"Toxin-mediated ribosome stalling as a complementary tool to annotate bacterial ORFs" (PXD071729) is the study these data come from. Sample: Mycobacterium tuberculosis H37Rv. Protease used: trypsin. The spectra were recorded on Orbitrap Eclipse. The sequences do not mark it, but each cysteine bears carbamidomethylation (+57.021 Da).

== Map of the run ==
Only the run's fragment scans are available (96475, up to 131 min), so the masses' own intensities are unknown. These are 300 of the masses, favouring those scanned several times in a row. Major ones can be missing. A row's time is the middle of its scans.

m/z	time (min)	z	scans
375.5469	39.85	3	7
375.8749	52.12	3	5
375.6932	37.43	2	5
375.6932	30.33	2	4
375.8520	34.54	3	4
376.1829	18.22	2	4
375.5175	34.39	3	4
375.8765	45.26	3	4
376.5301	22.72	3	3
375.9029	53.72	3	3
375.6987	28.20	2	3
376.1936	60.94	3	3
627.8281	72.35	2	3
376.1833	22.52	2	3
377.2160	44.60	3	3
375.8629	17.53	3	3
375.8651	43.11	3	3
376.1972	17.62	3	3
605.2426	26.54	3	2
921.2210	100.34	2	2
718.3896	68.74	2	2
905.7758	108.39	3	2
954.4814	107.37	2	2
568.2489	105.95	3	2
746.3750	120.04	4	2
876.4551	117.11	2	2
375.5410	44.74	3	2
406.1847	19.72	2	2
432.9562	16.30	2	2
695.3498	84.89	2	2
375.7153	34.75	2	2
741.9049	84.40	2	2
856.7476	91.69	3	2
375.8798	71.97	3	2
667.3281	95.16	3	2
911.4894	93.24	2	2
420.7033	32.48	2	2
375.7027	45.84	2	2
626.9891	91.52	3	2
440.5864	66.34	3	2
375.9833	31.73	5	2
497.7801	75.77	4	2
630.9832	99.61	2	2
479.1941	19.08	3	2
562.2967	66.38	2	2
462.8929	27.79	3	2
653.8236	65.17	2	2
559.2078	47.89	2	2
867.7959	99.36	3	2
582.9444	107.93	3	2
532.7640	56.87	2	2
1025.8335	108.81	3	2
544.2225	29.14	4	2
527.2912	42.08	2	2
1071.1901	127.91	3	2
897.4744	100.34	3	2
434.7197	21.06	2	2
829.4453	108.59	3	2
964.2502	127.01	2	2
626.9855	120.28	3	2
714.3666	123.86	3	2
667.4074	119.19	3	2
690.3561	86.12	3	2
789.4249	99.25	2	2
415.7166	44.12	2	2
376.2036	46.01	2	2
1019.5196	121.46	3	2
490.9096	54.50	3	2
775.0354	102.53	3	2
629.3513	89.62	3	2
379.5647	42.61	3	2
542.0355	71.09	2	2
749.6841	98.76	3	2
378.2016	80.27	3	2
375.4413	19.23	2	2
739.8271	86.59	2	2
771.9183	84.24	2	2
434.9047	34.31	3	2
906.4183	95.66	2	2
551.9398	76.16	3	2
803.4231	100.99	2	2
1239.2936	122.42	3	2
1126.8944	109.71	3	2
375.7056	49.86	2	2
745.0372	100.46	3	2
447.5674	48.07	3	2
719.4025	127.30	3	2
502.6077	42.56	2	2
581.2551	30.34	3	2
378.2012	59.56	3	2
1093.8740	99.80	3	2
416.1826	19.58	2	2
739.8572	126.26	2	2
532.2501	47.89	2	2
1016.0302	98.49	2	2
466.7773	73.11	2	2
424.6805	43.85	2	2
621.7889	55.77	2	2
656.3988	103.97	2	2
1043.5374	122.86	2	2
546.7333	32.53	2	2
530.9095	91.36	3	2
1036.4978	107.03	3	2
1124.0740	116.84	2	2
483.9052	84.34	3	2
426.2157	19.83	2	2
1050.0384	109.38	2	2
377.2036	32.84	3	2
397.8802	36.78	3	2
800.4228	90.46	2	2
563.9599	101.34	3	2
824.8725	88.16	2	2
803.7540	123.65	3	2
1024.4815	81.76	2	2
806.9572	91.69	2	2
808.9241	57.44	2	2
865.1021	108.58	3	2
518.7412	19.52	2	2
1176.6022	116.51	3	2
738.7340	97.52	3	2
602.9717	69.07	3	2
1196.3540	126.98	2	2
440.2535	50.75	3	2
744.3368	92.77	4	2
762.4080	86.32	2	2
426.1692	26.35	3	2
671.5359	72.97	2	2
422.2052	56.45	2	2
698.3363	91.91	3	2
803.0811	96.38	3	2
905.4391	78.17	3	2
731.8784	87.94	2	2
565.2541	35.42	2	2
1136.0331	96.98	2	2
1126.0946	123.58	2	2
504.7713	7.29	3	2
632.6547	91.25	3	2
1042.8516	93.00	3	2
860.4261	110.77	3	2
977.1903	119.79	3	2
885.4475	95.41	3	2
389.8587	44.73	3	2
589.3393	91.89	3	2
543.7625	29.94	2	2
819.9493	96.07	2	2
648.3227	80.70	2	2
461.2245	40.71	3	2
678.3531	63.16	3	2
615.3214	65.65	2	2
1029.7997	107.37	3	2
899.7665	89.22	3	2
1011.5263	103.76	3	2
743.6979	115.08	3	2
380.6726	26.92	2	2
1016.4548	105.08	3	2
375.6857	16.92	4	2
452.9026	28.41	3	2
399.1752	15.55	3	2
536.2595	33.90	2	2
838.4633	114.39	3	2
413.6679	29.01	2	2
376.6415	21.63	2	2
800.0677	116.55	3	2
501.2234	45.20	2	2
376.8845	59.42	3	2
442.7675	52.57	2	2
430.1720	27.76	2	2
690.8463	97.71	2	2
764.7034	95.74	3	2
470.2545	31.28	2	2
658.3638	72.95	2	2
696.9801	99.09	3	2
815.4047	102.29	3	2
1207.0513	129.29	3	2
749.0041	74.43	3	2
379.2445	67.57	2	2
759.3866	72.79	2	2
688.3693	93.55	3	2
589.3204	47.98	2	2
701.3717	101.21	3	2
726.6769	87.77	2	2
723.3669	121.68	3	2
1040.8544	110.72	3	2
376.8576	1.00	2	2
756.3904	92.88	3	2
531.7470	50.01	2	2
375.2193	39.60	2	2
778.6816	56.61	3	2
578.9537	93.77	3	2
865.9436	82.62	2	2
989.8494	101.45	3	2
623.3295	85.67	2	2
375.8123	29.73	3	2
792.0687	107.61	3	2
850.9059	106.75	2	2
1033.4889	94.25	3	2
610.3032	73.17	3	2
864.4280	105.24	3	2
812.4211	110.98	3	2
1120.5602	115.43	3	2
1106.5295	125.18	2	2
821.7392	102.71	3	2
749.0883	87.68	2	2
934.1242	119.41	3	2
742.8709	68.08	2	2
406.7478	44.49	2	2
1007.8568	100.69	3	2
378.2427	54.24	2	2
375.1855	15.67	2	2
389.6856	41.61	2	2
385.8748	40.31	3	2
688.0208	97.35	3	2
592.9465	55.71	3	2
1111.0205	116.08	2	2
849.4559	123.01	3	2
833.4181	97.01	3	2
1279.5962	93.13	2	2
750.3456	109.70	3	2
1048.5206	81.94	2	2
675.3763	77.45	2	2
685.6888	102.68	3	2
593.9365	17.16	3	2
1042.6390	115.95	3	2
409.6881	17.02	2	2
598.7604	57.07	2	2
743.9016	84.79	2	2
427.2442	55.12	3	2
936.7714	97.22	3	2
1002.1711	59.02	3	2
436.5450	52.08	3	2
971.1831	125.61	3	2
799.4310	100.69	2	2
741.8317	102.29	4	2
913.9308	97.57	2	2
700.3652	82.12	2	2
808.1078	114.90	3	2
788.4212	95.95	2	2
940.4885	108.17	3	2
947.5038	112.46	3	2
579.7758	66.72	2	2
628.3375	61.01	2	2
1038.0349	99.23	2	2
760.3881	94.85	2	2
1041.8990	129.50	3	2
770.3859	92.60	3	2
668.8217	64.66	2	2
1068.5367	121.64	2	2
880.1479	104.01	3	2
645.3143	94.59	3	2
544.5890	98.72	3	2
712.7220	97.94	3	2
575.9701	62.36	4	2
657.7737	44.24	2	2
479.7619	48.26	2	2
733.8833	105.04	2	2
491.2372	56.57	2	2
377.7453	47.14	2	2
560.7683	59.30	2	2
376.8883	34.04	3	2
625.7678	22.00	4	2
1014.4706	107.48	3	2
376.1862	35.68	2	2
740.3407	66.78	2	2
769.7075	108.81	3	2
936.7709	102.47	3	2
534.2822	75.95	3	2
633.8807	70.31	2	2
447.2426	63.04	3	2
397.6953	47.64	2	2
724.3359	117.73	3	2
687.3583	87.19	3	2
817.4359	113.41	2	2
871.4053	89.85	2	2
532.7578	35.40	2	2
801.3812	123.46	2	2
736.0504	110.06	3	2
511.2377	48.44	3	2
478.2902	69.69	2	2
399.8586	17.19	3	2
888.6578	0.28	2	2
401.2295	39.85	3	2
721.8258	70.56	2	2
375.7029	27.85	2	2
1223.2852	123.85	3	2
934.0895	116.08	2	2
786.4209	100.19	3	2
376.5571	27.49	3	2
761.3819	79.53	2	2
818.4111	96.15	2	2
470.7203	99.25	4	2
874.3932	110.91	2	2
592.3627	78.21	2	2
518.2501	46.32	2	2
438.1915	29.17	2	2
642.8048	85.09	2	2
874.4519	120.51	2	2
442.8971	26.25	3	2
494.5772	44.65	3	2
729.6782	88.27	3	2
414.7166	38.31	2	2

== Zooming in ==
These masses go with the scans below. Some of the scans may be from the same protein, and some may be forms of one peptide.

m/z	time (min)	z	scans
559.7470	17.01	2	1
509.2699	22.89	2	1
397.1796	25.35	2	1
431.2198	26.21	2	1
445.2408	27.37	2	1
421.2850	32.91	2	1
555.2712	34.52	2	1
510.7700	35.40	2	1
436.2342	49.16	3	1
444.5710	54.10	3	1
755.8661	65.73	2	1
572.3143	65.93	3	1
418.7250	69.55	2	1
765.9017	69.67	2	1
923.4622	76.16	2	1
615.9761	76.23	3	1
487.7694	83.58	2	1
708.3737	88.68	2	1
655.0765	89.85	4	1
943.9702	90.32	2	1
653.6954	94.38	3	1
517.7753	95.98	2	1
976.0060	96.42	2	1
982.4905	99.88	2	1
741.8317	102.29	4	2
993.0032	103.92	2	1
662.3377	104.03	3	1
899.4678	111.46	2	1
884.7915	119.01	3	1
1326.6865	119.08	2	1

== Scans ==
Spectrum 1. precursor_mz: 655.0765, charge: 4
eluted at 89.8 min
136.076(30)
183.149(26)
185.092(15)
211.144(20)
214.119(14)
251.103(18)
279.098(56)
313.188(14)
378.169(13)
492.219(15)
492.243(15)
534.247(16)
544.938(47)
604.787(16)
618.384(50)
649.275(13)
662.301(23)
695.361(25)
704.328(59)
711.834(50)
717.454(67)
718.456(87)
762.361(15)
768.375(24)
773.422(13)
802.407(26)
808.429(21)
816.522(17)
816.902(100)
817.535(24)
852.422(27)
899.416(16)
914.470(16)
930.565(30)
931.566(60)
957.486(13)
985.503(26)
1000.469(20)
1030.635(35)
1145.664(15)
Annotated peaks: 183.15 = internal PL-CO | 185.09 = a2 | 211.14 = internal PL | 492.22 = y9-NH3++ | 534.25 = y5 | 544.94 = y15+++ | 604.79 = y11++ | 649.28 = y6 | 662.30 = y12++ | 695.36 = b20+++ | 704.33 = b7 | 711.83 = y13++ | 762.36 = y7 | 768.38 = y14++ | 802.41 = y23+++ | 816.90 = y15++ | 852.42 = y16++ | 899.42 = y8 | 914.47 = b9 | 957.49 = y18++ | 985.50 = b10 | 1000.47 = y9
Best hit: DPPPAPEPLAPLVDAHTHLDACGAR
Estimated confidence: 98%
From: DNAase (tatD, A0A0E7YUK4)
Further peaks fit a co-eluting peptide: YDVNVVGLTLSK, charge 2, m/z 654.36; its peaks: 279.10 = b2 | 378.17 = b3 | 618.38 = y6 | 717.45 = y7 | 816.52 = y8 | 930.57 = y9

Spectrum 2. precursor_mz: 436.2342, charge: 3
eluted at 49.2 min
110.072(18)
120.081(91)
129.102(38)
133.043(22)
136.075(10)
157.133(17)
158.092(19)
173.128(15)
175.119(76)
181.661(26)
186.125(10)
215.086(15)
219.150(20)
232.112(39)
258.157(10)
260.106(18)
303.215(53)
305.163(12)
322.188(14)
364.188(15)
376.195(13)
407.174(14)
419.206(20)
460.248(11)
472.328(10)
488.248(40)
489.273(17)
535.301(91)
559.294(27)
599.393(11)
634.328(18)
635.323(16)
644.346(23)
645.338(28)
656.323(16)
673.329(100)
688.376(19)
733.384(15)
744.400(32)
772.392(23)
Annotated peaks: 120.08 = F immonium | 158.09 = y1-NH3 | 175.12 = y1 | 258.16 = b2 | 305.16 = y2-NH3 | 322.19 = y2 | 419.21 = y3-NH3 | 488.25 = b4 | 535.30 = y4 | 645.34 = a6 | 673.33 = b6 | 744.40 = a7 | 772.39 = b7
Best hit: TRTEANVVNFR
Estimated confidence: 99%
From: Leucine--tRNA ligase (leuS, P9WFV1)

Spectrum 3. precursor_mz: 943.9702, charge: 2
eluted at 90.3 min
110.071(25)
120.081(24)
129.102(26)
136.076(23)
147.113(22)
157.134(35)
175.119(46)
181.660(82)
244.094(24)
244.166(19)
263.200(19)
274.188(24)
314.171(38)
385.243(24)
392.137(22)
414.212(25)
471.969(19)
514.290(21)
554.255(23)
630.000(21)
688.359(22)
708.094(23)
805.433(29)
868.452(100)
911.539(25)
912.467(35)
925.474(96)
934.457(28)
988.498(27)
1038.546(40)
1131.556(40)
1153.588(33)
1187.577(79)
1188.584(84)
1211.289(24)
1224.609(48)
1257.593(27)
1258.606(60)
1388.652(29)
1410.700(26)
Annotated peaks: 129.10 = y1-H2O | 136.08 = Y immonium | 147.11 = y1 | 314.17 = b3 | 554.26 = internal PPSGSQ | 868.45 = y9 | 925.47 = y10 | 1153.59 = y12 | 1410.70 = y14
Best hit: AEIYWADLGPPSGSQPAK
Estimated confidence: 90%
From: Endoribonuclease MazF6 (mazF6, P9WII3)

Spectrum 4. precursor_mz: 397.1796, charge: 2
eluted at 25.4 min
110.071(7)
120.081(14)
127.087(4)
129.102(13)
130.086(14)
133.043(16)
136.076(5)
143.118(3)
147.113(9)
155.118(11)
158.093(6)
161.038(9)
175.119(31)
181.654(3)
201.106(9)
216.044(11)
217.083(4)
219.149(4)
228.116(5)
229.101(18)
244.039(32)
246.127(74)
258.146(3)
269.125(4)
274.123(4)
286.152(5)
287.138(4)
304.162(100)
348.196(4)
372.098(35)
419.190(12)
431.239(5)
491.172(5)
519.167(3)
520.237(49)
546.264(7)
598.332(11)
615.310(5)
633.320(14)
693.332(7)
Annotated peaks: 158.09 = y1-NH3 | 175.12 = y1 | 217.08 = internal TD | 246.13 = a3 | 274.12 = b3 | 286.15 = y2-H2O | 287.14 = y2-NH3 | 304.16 = y2 | 419.19 = y3 | 520.24 = y4
Best hit: MAATDER
Estimated confidence: 95%
From: Molybdopterin biosynthesis protein moeX (ERS007739_03710, A0A916LEC2)

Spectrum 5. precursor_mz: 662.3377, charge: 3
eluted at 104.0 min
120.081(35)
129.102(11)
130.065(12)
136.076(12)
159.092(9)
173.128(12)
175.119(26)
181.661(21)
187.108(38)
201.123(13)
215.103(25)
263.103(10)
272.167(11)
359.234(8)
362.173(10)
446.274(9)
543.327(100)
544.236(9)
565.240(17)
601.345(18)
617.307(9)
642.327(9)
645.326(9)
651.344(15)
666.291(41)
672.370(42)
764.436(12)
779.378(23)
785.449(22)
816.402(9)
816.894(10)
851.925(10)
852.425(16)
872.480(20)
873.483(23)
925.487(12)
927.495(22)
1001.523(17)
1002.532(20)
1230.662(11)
Annotated peaks: 159.09 = W immonium | 173.13 = internal SL-CO | 175.12 = y1 | 187.11 = a2 | 201.12 = internal SL | 215.10 = b2 | 272.17 = y5++ | 446.27 = y4 | 543.33 = y5 | 672.37 = y6 | 785.45 = y7 | 872.48 = y8 | 1001.52 = y9 | 1002.53 = y9 iso1
Best hit: DVLGGAGWDIESLEPATVR
Estimated confidence: 90%
From: Transferase (Rv1377c, P71805)

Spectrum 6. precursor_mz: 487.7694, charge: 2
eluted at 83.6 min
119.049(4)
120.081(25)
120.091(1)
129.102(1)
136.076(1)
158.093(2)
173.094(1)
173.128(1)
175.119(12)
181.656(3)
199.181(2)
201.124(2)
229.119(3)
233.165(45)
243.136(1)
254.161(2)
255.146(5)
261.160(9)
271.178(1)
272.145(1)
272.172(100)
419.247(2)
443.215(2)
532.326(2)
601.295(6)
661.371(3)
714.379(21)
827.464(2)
Annotated peaks: 120.08 = F immonium | 158.09 = y1-NH3 | 175.12 = y1 | 201.12 = internal LD-CO | 229.12 = internal LD | 233.17 = a2 | 254.16 = y2-H2O | 255.15 = y2-NH3 | 261.16 = b2 | 272.17 = y2 | 443.22 = internal LDVD | 601.30 = y5 | 714.38 = y6 | 827.46 = y7
Best hit: FILDVDPR
Estimated confidence: 90%
From: Mce-family protein Mce1A (mce1A, Q79FZ9)

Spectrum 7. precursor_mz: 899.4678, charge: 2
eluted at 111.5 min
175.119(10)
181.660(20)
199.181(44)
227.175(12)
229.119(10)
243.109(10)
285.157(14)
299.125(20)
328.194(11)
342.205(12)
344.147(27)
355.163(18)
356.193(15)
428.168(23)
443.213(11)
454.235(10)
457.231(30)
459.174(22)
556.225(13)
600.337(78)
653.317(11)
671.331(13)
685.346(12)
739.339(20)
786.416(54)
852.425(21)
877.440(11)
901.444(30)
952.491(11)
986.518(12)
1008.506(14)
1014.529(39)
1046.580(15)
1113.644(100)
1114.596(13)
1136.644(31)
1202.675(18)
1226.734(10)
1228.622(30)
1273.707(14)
Annotated peaks: 199.18 = a2 | 227.18 = b2 | 342.21 = b3 | 344.15 = internal LDD | 355.16 = internal PEQ | 443.21 = internal DLDV | 457.23 = b4 | 459.17 = internal DDLD | 600.34 = y5 | 685.35 = b6 | 786.42 = y6 | 901.44 = y7 | 1014.53 = y8 | 1228.62 = y10
Best hit: LLDDLDVLDWPEQVK
Estimated confidence: 99%
From: Leucine--tRNA ligase (leuS, P9WFV1)

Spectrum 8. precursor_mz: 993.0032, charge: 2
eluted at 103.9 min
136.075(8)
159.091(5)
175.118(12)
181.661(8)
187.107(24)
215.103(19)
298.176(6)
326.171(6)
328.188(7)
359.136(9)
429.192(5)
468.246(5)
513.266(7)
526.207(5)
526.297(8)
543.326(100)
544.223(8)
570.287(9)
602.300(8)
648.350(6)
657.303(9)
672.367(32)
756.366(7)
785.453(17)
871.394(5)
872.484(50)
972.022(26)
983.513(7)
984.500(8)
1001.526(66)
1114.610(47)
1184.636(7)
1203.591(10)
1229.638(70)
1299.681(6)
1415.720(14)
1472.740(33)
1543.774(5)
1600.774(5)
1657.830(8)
Same neutral mass as scan 5, at another charge and at about the same time. Recurring here: scan 5's b2, y1, y5, y6, y7, y8 and y9.
Annotated peaks: 159.09 = W immonium | 175.12 = y1 | 187.11 = a2 | 215.10 = b2 | 328.19 = b3 | 359.14 = internal GWD | 513.27 = b6 | 526.30 = y5-NH3 | 543.33 = y5 | 570.29 = b7 | 672.37 = y6 | 756.37 = b8 | 785.45 = y7 | 871.39 = b9 | 872.48 = y8 | 983.51 = y9-H2O | 1001.53 = y9 | 1114.61 = y10 | 1229.64 = y11 | 1415.72 = y12 | 1472.74 = y13 | 1543.77 = y14 | 1657.83 = y16
Best hit: DVLGGAGWDIESLEPATVR
Estimated confidence: 99%
From: Transferase (Rv1377c, P71805)

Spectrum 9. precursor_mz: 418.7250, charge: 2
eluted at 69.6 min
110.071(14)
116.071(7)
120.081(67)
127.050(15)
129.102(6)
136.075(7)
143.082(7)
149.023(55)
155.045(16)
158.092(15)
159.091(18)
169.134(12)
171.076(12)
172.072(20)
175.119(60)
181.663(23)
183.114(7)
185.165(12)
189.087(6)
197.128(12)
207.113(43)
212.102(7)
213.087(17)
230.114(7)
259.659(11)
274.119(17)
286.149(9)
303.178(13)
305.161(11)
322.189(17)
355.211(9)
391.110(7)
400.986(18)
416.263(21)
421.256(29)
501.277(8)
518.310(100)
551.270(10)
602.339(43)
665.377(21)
Annotated peaks: 120.08 = F immonium | 155.05 = b2-NH3 | 158.09 = y1-NH3 | 169.13 = internal PV-CO | 172.07 = b2 | 175.12 = y1 | 197.13 = internal PV | 259.66 = y4++ | 305.16 = y2-NH3 | 322.19 = y2 | 421.26 = y3 | 501.28 = y4-NH3 | 518.31 = y4 | 665.38 = y5
Best hit: GNFPVFR
Estimated confidence: 99%
From: Leucine--tRNA ligase (leuS, P9WFV1)

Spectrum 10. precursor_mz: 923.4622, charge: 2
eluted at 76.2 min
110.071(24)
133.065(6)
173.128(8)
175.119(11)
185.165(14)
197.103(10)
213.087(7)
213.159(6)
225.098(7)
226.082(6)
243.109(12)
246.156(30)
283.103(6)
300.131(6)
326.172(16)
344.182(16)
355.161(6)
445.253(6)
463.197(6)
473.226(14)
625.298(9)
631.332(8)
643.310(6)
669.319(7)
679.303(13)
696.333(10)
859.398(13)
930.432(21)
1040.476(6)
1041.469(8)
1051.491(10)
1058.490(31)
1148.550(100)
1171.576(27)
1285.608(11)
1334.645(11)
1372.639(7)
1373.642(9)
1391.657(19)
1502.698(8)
Annotated peaks: 175.12 = y1 | 185.17 = a2 | 213.16 = b2 | 243.11 = internal NQ | 246.16 = y2 | 300.13 = internal NQG | 463.20 = internal NQGY | 625.30 = y5 | 679.30 = y6-NH3 | 696.33 = y6 | 859.40 = y7 | 930.43 = y8 | 1040.48 = y9-H2O | 1041.47 = y9-NH3 | 1058.49 = y9 | 1171.58 = y10 | 1334.65 = y11 | 1373.64 = y12-H2O | 1391.66 = y12 | 1502.70 = y13-NH3
Best hit: LVNQGYIQAYAYTDAR
Estimated confidence: 99%
From: Leucine--tRNA ligase (leuS, P9WFV1)

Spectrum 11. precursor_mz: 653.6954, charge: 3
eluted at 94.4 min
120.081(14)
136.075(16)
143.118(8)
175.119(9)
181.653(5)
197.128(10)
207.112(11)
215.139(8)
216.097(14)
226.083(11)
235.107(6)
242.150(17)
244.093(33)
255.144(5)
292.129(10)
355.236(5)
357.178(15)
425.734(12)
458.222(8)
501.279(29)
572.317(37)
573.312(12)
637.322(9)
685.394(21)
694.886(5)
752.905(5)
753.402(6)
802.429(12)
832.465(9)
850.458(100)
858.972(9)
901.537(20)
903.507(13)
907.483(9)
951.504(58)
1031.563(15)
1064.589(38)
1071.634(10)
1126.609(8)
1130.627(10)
Annotated peaks: 120.08 = F immonium | 175.12 = y1 | 197.13 = internal LT-H2O | 215.14 = internal LT | 242.15 = b3 | 255.14 = y2-NH3 | 355.24 = b4 | 501.28 = y5 | 572.32 = y6 | 685.39 = y7 | 802.43 = y15++ | 832.47 = y8 | 850.46 = y16-NH3++ | 858.97 = y16++ | 903.51 = y9 | 1031.56 = y10 | 1126.61 = b11 | 1130.63 = y11
Best hit: AAVLTDEKVQAFLAGATPR via the M+1 peak
Estimated confidence: 99%
From: Leucine--tRNA ligase (leuS, P9WFV1)

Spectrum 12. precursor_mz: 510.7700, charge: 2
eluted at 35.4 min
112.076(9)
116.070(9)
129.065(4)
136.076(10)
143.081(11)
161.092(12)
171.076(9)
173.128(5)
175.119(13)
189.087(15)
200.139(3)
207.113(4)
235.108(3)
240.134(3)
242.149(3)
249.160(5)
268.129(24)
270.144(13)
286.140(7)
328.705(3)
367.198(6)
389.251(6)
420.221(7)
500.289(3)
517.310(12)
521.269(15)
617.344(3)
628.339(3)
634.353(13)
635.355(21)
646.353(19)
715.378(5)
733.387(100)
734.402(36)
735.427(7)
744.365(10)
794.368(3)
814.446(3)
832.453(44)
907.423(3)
Annotated peaks: 161.09 = a2 | 171.08 = b2-H2O | 175.12 = y1 | 189.09 = b2 | 270.14 = b3-H2O | 367.20 = y6++ | 389.25 = y3 | 517.31 = y4 | 628.34 = y5-H2O | 646.35 = y5 | 715.38 = y6-H2O | 733.39 = y6 | 814.45 = y7-H2O | 832.45 = y7
Best hit: STVSEQTLR
Estimated confidence: 99%
From: Transferase (Rv1377c, P71805)

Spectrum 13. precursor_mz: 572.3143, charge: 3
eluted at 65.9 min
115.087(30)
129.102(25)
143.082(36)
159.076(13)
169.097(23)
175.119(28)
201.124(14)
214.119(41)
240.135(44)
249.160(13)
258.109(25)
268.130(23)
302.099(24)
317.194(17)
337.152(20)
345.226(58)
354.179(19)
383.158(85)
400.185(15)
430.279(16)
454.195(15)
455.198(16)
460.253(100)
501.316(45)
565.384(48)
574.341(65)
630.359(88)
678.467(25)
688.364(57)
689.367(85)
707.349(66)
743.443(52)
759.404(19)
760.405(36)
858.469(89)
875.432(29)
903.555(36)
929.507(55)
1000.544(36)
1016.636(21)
Annotated peaks: 175.12 = y1 | 354.18 = y6++ | 565.38 = b5 | 678.47 = b6 | 707.35 = y6
Best hit: RPVLVIQSDPYNASR
Estimated confidence: 90%
From: Endoribonuclease MazF6 (mazF6, P9WII3)
Further peaks fit a co-eluting peptide: AAAADIEAIAAR, charge 2, m/z 571.81; its peaks: 143.08 = b2 | 214.12 = b3 | 317.19 = y3 | 400.19 = b5 | 430.28 = y4 | 501.32 = y5 | 630.36 = y6 | 743.44 = y7 | 858.47 = y8 | 929.51 = y9 | 1000.54 = y10

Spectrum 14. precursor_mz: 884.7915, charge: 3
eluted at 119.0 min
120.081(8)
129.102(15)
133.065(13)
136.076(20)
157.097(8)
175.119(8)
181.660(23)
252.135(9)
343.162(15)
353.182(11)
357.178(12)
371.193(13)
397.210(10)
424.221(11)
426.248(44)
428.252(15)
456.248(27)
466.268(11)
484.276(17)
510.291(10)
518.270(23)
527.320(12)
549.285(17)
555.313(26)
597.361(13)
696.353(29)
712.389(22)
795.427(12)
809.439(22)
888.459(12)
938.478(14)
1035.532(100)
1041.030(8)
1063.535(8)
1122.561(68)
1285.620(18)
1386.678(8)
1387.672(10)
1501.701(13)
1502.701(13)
Annotated peaks: 120.08 = F immonium | 129.10 = a2 | 136.08 = Y immonium | 157.10 = b2 | 175.12 = y1 | 343.16 = b4 | 371.19 = internal PTAT | 428.25 = a5 | 456.25 = b5 | 484.28 = internal PTATL | 518.27 = y8++ | 527.32 = a6 | 549.29 = y4 | 555.31 = b6 | 597.36 = internal PTATLL | 696.35 = y5 | 809.44 = y6 | 938.48 = y7 | 1035.53 = y8 | 1041.03 = y18-NH3++ | 1122.56 = y9 | 1285.62 = y10 | 1386.68 = y11 | 1387.67 = y11 iso1 | 1501.70 = y12 | 1502.70 = y12 iso1
Best hit: GVADLVPTATLLDTYSPELFCTIR
Estimated confidence: 99%
From: Mce-family protein Mce1A (mce1A, Q79FZ9)

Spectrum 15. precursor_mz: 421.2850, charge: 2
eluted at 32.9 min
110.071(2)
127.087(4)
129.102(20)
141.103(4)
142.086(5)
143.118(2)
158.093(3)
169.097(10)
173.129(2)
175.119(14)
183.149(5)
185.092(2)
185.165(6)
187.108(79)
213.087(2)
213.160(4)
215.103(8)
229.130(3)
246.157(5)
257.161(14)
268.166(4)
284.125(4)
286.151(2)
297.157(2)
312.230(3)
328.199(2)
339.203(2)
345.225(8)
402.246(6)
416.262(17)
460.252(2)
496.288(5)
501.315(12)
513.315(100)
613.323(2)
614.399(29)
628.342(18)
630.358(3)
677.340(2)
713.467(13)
Annotated peaks: 158.09 = y1-NH3 | 175.12 = y1 | 286.15 = y3-NH3 | 402.25 = y4 | 501.32 = y5 | 614.40 = y6 | 713.47 = y7
Best hit: KVIVVAGR
Estimated confidence: 95%
From: Leucine--tRNA ligase (leuS, P9WFV1)
Further peaks fit a co-eluting peptide: DVDPAVAR, charge 2, m/z 421.72; its peaks: 215.10 = b2 | 246.16 = y2 | 345.23 = y3 | 416.26 = y4 | 513.32 = y5 | 628.34 = y6

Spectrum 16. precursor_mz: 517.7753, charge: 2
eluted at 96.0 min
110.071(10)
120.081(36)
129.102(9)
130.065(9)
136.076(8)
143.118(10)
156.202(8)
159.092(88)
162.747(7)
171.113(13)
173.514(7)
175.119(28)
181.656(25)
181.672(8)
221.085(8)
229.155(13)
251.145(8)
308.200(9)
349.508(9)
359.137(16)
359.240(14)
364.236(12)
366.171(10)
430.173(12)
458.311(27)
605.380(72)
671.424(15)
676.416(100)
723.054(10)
Annotated peaks: 120.08 = F immonium | 143.12 = internal VA-CO | 159.09 = W immonium | 171.11 = internal VA | 175.12 = y1 | 359.14 = b3 | 359.24 = y3 | 430.17 = b4 | 458.31 = y4 | 605.38 = y5 | 676.42 = y6
Best hit: DGWAFVAIR
Estimated confidence: 99%
From: Conserved protein (Rv3732, O69699)

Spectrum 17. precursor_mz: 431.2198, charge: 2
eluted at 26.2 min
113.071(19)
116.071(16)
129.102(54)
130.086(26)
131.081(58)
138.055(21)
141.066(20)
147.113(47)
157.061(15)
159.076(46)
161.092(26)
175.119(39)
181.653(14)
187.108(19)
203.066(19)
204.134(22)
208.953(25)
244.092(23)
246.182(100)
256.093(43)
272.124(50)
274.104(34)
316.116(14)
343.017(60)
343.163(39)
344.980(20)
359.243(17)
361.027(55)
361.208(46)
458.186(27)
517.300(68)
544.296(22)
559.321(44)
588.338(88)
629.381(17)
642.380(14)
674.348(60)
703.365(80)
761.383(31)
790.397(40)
Annotated peaks: 129.10 = y1-H2O | 130.09 = y1-NH3 | 131.08 = a2 | 141.07 = b2-H2O | 147.11 = y1 | 159.08 = b2 | 203.07 = internal SD | 244.09 = internal DAG | 246.18 = y2 | 256.09 = b3-H2O | 272.12 = internal GVD | 274.10 = b3 | 343.16 = internal DAGV | 361.21 = y3 | 517.30 = y5 | 588.34 = y6 | 703.37 = y7 | 790.40 = y8
Best hit: ASDAGVDVK
Estimated confidence: 99%
From: Transferase (Rv1377c, P71805)

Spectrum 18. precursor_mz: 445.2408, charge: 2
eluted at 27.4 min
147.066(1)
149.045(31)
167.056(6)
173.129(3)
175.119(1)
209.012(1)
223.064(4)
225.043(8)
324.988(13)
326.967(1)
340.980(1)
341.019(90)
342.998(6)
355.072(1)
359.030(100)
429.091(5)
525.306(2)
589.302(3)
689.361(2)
Annotated peaks: 173.13 = a2 | 175.12 = y1 | 689.36 = y6
Best hit: SLTQTPSR
Estimated confidence: 90%
From: Possible oxidoreductase (Rv0197, L0T2Z1)

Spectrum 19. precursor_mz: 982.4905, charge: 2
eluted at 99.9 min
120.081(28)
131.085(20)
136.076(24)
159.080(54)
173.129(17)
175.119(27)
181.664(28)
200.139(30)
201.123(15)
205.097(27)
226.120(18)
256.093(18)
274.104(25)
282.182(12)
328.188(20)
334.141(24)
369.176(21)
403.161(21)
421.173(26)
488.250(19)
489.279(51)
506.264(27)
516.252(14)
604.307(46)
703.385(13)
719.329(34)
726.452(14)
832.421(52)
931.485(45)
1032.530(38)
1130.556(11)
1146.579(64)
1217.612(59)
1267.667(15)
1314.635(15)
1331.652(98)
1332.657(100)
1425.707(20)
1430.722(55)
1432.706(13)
Annotated peaks: 120.08 = F immonium | 173.13 = internal SI-CO | 175.12 = y1 | 201.12 = internal SI | 205.10 = b2 | 256.09 = internal GES-H2O | 274.10 = internal GES | 328.19 = internal VLD | 334.14 = b3 | 403.16 = b4-H2O | 421.17 = b4 | 489.28 = y4 | 516.25 = b5-H2O | 604.31 = y5 | 719.33 = y6 | 832.42 = y7 | 931.49 = y8 | 1032.53 = y9 | 1146.58 = y10 | 1217.61 = y11 | 1314.64 = y12-NH3 | 1331.65 = y12 | 1332.66 = y12 iso1 | 1430.72 = y13
Best hit: FGESIVNANTVLDDLNSR
Estimated confidence: 99%
From: Mce-family protein Mce1A (mce1A, Q79FZ9)

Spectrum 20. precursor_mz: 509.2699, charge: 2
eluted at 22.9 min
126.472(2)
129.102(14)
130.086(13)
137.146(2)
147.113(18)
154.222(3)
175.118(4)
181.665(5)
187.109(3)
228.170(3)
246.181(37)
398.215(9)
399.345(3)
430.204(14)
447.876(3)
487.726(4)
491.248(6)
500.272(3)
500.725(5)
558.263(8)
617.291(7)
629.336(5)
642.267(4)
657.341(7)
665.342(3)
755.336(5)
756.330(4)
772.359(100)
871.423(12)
Against scan 17, the neutral mass is about 156.10 Da heavier. The peaks in common include that scan's y1 and y2. Moved by the same mass: scan 17's b3 to 430.20 (b4 here).
Annotated peaks: 129.10 = y1-H2O | 130.09 = y1-NH3 | 147.11 = y1 | 228.17 = y2-H2O | 246.18 = y2 | 430.20 = b4 | 558.26 = b6 | 755.34 = b8-NH3 | 772.36 = b8 | 871.42 = b9
Best hit: RASDAGVDVK
Estimated confidence: 99%
From: Transferase (Rv1377c, P71805)

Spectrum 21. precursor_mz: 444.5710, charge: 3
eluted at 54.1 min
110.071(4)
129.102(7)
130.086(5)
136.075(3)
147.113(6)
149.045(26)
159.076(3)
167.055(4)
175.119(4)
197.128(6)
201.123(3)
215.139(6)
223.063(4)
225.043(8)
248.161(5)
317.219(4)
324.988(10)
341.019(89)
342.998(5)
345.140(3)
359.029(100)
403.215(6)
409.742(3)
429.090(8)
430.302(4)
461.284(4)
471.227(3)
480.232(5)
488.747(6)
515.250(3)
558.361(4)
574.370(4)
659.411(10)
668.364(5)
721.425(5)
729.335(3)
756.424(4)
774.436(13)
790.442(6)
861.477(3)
Annotated peaks: 110.07 = H immonium | 129.10 = y1-H2O | 130.09 = y1-NH3 | 136.08 = Y immonium | 147.11 = y1 | 215.14 = a2 | 248.16 = y2 | 403.22 = y7++ | 480.23 = y9-NH3++ | 488.75 = y9++ | 668.36 = y6
Best hit: ELIGNHGSYLTK
Estimated confidence: 90%
From: Conserved protein (Rv3732, O69699)
Further peaks fit a co-eluting peptide: IDTQIGIK, charge 2, m/z 444.26; its peaks: 317.22 = y3 | 430.30 = y4 | 558.36 = y5 | 659.41 = y6 | 774.44 = y7

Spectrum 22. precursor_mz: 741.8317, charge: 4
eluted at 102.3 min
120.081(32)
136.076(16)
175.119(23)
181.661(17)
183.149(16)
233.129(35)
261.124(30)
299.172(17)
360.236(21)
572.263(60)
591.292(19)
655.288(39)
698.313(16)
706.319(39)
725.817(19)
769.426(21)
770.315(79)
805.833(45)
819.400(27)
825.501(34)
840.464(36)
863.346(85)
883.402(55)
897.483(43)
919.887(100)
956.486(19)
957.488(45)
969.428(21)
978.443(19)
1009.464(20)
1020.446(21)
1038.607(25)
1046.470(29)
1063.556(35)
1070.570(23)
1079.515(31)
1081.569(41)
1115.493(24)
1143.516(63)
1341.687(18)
Annotated peaks: 120.08 = F immonium | 136.08 = Y immonium | 175.12 = y1 | 360.24 = y3 | 725.82 = y12++ | 805.83 = y13++ | 863.35 = y14++ | 919.89 = y15++ | 969.43 = y16++ | 978.44 = y8 | 1009.46 = b10-H2O | 1115.49 = y9
Best hit: LTGYTGAFDTVIDCGMFHCLDDDGKR
Estimated confidence: 90%
From: Transferase (Rv1377c, P71805)

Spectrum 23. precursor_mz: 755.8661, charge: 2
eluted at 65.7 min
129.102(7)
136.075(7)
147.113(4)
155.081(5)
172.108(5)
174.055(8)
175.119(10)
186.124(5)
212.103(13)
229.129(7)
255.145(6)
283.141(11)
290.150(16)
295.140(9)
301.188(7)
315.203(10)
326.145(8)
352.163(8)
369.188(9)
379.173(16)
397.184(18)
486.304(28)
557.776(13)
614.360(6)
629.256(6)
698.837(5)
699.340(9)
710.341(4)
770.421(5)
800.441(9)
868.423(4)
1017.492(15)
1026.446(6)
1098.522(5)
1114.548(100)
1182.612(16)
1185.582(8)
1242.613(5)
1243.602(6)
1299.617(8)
Annotated peaks: 155.08 = internal GP | 175.12 = y1 | 212.10 = b3 | 283.14 = internal PGGA | 326.15 = b5 | 369.19 = a6 | 379.17 = b6-H2O | 397.18 = b6 | 486.30 = y4 | 557.78 = y9++ | 614.36 = y5 | 698.84 = y13++ | 800.44 = y6 | 1017.49 = y8 | 1114.55 = y9 | 1185.58 = y10 | 1242.61 = y11 | 1299.62 = y12
Best hit: GGPGGAPGCWQPITR
Estimated confidence: 99%
From: Mce-family protein Mce1A (mce1A, Q79FZ9)

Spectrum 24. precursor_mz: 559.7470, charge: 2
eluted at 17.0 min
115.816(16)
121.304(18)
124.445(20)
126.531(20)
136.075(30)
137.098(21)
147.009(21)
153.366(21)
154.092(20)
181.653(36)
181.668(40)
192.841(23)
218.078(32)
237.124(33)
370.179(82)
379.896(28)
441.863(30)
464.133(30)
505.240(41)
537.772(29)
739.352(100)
Annotated peaks: 136.08 = Y immonium | 237.12 = a2 | 370.18 = y6++ | 505.24 = y4 | 739.35 = y6
Best hit: YTDPHNSER
Estimated confidence: 90%
From: Leucine--tRNA ligase (leuS, P9WFV1)

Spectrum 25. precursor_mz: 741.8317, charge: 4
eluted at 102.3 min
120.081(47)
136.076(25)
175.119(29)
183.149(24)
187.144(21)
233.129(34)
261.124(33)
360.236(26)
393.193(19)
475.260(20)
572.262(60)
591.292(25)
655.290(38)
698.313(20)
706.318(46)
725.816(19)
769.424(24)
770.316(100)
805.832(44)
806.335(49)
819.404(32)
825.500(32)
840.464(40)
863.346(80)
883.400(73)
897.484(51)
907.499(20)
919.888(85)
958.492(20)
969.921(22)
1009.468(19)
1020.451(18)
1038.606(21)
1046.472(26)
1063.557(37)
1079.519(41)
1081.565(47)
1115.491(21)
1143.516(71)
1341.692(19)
Same precursor as scan 22 and at about the same time. Shared peaks include that scan's y1, y3, y9, y12++, y13++, y14++ and y15++.
Annotated peaks: 120.08 = F immonium | 136.08 = Y immonium | 175.12 = y1 | 187.14 = a2 | 360.24 = y3 | 475.26 = y4 | 725.82 = y12++ | 805.83 = y13++ | 806.34 = y13++ iso1 | 863.35 = y14++ | 919.89 = y15++ | 1009.47 = b10-H2O | 1115.49 = y9
Best hit: LTGYTGAFDTVIDCGMFHCLDDDGKR
Estimated confidence: 90%
From: Transferase (Rv1377c, P71805)

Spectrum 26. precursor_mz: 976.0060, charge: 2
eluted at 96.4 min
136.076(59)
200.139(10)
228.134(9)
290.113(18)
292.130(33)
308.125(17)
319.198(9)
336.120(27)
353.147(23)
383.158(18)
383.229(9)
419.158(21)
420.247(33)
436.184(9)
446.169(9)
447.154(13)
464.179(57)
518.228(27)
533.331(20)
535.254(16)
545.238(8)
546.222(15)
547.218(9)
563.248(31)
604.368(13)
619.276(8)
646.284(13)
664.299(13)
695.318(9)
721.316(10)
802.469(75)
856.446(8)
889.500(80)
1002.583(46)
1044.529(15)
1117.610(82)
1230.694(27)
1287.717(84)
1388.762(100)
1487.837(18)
Annotated peaks: 136.08 = Y immonium | 200.14 = y2-H2O | 228.13 = internal QV | 292.13 = internal YQ | 308.13 = a3 | 319.20 = y3 | 336.12 = b3 | 383.23 = internal PTAL | 420.25 = y4 | 436.18 = a4 | 446.17 = b4-H2O | 447.15 = b4-NH3 | 464.18 = b4 | 533.33 = y5 | 535.25 = a5 | 545.24 = b5-H2O | 546.22 = b5-NH3 | 563.25 = b5 | 604.37 = y6 | 646.28 = b6-H2O | 664.30 = b6 | 721.32 = b7 | 802.47 = y8 | 889.50 = y9 | 1002.58 = y10 | 1117.61 = y11 | 1230.69 = y12 | 1287.72 = y13 | 1388.76 = y14 | 1487.84 = y15
Best hit: N[+0.9840]GYQVTGLDISPTALTTAK
Estimated confidence: 90%
From: Transferase (Rv1377c, P71805)

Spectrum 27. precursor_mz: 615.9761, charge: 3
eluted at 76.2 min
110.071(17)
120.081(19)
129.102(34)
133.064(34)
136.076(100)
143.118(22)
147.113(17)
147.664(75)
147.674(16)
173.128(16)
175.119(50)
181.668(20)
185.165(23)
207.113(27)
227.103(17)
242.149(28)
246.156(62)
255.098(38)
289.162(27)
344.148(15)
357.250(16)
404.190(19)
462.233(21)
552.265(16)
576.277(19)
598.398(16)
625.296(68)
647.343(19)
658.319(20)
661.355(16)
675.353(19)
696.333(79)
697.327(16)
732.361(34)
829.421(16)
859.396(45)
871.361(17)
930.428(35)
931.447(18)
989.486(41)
Same neutral mass as scan 10, at another charge and at about the same time. Recurring here: that scan's y1, y2, y5, y6, y7 and y8.
Annotated peaks: 136.08 = Y immonium | 175.12 = y1 | 185.17 = a2 | 242.15 = internal IQ | 246.16 = y2 | 462.23 = y4 | 625.30 = y5 | 658.32 = b6-NH3 | 675.35 = b6 | 696.33 = y6 | 859.40 = y7 | 930.43 = y8
Best hit: LVNQGYIQAYAYTDAR
Estimated confidence: 99%
From: Leucine--tRNA ligase (leuS, P9WFV1)

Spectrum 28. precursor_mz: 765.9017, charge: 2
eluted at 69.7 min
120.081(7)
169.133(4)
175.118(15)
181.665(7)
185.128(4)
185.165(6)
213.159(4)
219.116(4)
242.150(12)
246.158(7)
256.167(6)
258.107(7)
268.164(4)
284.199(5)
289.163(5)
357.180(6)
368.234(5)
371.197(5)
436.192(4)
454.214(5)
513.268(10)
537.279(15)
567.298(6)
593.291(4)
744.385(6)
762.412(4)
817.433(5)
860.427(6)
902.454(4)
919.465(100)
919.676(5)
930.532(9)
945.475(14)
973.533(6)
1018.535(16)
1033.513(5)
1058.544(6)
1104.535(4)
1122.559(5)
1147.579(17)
Annotated peaks: 175.12 = y1 | 185.13 = internal AL | 242.15 = internal LQ | 256.17 = b3 | 258.11 = internal QE | 268.16 = internal PVA | 357.18 = internal QEV | 371.20 = internal LQE | 513.27 = b5 | 537.28 = y4 | 919.47 = y8 | 1018.54 = y9 | 1147.58 = y10
Best hit: AALQEVPVADYAQR
Estimated confidence: 90%
From: Possible oxidoreductase (Rv0197, L0T2Z1)

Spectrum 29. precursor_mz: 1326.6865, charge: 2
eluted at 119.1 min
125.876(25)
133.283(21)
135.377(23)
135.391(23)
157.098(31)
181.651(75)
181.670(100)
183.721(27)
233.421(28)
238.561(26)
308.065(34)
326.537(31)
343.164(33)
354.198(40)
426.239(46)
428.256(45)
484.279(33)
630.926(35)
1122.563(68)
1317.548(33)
Same neutral mass as scan 14, in a different charge state and at about the same time. Shared peaks include that scan's b2, b4 and y9.
Annotated peaks: 157.10 = b2 | 343.16 = b4 | 1122.56 = y9
Best hit: GVADLVPTATLLDTYSPELFCTIR
Estimated confidence: 60%
Also possible: none of these 40%
From: Mce-family protein Mce1A (mce1A, Q79FZ9), if the peptide is right

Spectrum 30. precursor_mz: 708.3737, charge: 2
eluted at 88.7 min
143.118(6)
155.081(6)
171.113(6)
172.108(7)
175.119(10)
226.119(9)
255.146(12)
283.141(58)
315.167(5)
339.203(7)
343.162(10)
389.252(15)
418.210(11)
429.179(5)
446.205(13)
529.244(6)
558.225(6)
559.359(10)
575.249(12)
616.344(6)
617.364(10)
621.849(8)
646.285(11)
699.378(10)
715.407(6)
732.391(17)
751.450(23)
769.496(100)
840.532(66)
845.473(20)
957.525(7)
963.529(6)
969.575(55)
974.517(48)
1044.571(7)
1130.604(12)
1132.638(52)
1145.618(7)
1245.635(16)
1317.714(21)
Annotated peaks: 143.12 = a2 | 171.11 = b2 | 175.12 = y1 | 315.17 = a4 | 343.16 = b4 | 389.25 = y3 | 617.36 = y5 | 732.39 = y6 | 845.47 = y7 | 974.52 = y8 | 1130.60 = y10 | 1245.64 = y11
Best hit: VADGVELDIDTLR
Estimated confidence: 99%
From: Leucine--tRNA ligase (leuS, P9WFV1)
Further peaks fit a co-eluting peptide: ASITSELVLDNVR, charge 2, m/z 708.89; its peaks: 616.34 = y5 | 715.41 = y6 | 1044.57 = y9 | 1145.62 = y10

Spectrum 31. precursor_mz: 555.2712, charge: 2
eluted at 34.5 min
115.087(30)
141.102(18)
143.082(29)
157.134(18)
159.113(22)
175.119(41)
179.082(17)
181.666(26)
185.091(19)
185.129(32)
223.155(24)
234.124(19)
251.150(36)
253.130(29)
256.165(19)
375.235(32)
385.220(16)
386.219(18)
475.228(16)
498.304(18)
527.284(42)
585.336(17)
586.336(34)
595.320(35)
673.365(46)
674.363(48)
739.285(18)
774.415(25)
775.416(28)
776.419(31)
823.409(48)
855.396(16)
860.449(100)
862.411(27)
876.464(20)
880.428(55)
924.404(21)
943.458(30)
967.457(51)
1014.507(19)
Annotated peaks: 115.09 = a2 | 143.08 = b2 | 175.12 = y1 | 375.24 = y3 | 475.23 = y10-H2O++ | 595.32 = y5 | 823.41 = y8 | 862.41 = y9-H2O | 880.43 = y9 | 967.46 = y10
Best hit: AASGGGNGYSLR
Estimated confidence: 99%
From: Mce-family protein Mce1A (mce1A, Q79FZ9)
Further peaks fit a co-eluting peptide: RVELSTTTTSGERPK, charge 3, m/z 554.63; its peaks: 385.22 = b3 | 498.30 = b4 | 585.34 = b5 | 586.34 = y5 | 673.37 = y6 | 774.42 = y7

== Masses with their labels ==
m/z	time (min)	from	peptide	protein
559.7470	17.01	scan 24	YTDPHNSER	leuS
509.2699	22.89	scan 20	RASDAGVDVK	Transferase (P71805)
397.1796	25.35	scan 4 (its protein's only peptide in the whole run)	MAATDER	Molybdopterin biosynthesis protein moeX (A0A916LEC2) (rests on one peptide)
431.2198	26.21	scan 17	ASDAGVDVK	Transferase (P71805)
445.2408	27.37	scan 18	SLTQTPSR	Possible oxidoreductase (L0T2Z1)
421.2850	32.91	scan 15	KVIVVAGR	leuS
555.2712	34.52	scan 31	AASGGGNGYSLR	mce1A
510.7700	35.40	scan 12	STVSEQTLR	Transferase (P71805)
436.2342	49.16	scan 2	TRTEANVVNFR	leuS
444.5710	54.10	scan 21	ELIGNHGSYLTK	Conserved protein (O69699)
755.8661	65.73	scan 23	GGPGGAPGCWQPITR	mce1A
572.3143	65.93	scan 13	RPVLVIQSDPYNASR	mazF6
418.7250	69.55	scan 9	GNFPVFR	leuS
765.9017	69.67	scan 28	AALQEVPVADYAQR	Possible oxidoreductase (L0T2Z1)
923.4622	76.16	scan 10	LVNQGYIQAYAYTDAR	leuS
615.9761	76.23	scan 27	LVNQGYIQAYAYTDAR	leuS
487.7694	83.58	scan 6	FILDVDPR	mce1A
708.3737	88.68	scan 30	VADGVELDIDTLR	leuS
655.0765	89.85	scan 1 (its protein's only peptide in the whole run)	DPPPAPEPLAPLVDAHTHLDACGAR	tatD (rests on one peptide)
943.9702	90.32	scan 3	AEIYWADLGPPSGSQPAK	mazF6
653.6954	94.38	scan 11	AAVLTDEKVQAFLAGATPR via the M+1 peak	leuS
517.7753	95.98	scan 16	DGWAFVAIR	Conserved protein (O69699)
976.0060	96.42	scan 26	N[+0.9840]GYQVTGLDISPTALTTAK	Transferase (P71805)
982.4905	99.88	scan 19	FGESIVNANTVLDDLNSR	mce1A
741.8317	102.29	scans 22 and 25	LTGYTGAFDTVIDCGMFHCLDDDGKR	Transferase (P71805)
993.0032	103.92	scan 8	DVLGGAGWDIESLEPATVR	Transferase (P71805)
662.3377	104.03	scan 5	DVLGGAGWDIESLEPATVR	Transferase (P71805)
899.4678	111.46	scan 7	LLDDLDVLDWPEQVK	leuS
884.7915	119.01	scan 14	GVADLVPTATLLDTYSPELFCTIR	mce1A
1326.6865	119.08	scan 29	GVADLVPTATLLDTYSPELFCTIR (uncertain)	mce1A, if the peptide is right

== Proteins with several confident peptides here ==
- Scans 2, 7, 9, 10, 11, 15, 24, 27 and 30: 8 peptides of Leucine--tRNA ligase (leuS, P9WFV1). These scans cover residues 136-146, 264-270, 287-301, 618-626, 691-706, 807-819 and 937-963 of its 969 residues.
- Scans 3 and 13: 2 peptides of Endoribonuclease MazF6 (mazF6, P9WII3). These scans cover residues 6-23 and 25-39 of its 114 residues.
- Scans 5, 8, 12, 17, 20, 22, 25 and 26: 6 peptides of Transferase (Rv1377c, P71805). These scans cover residues 66-84, 86-95, 104-129 and 163-190 of its 212 residues.
- Scans 6, 14, 19, 23 and 31: 5 peptides of Mce-family protein Mce1A (mce1A, Q79FZ9). These scans cover residues 90-97, 186-203, 277-300, 311-322 and 395-409 of its 454 residues. Scan 29 may belong here too.
- Scans 16 and 21: 2 peptides of Conserved protein (Rv3732, O69699). These scans cover residues 182-190 and 270-281 of its 352 residues.
- Scans 18 and 28: 2 peptides of Possible oxidoreductase (Rv0197, L0T2Z1). These scans cover residues 254-267 and 602-609 of its 762 residues.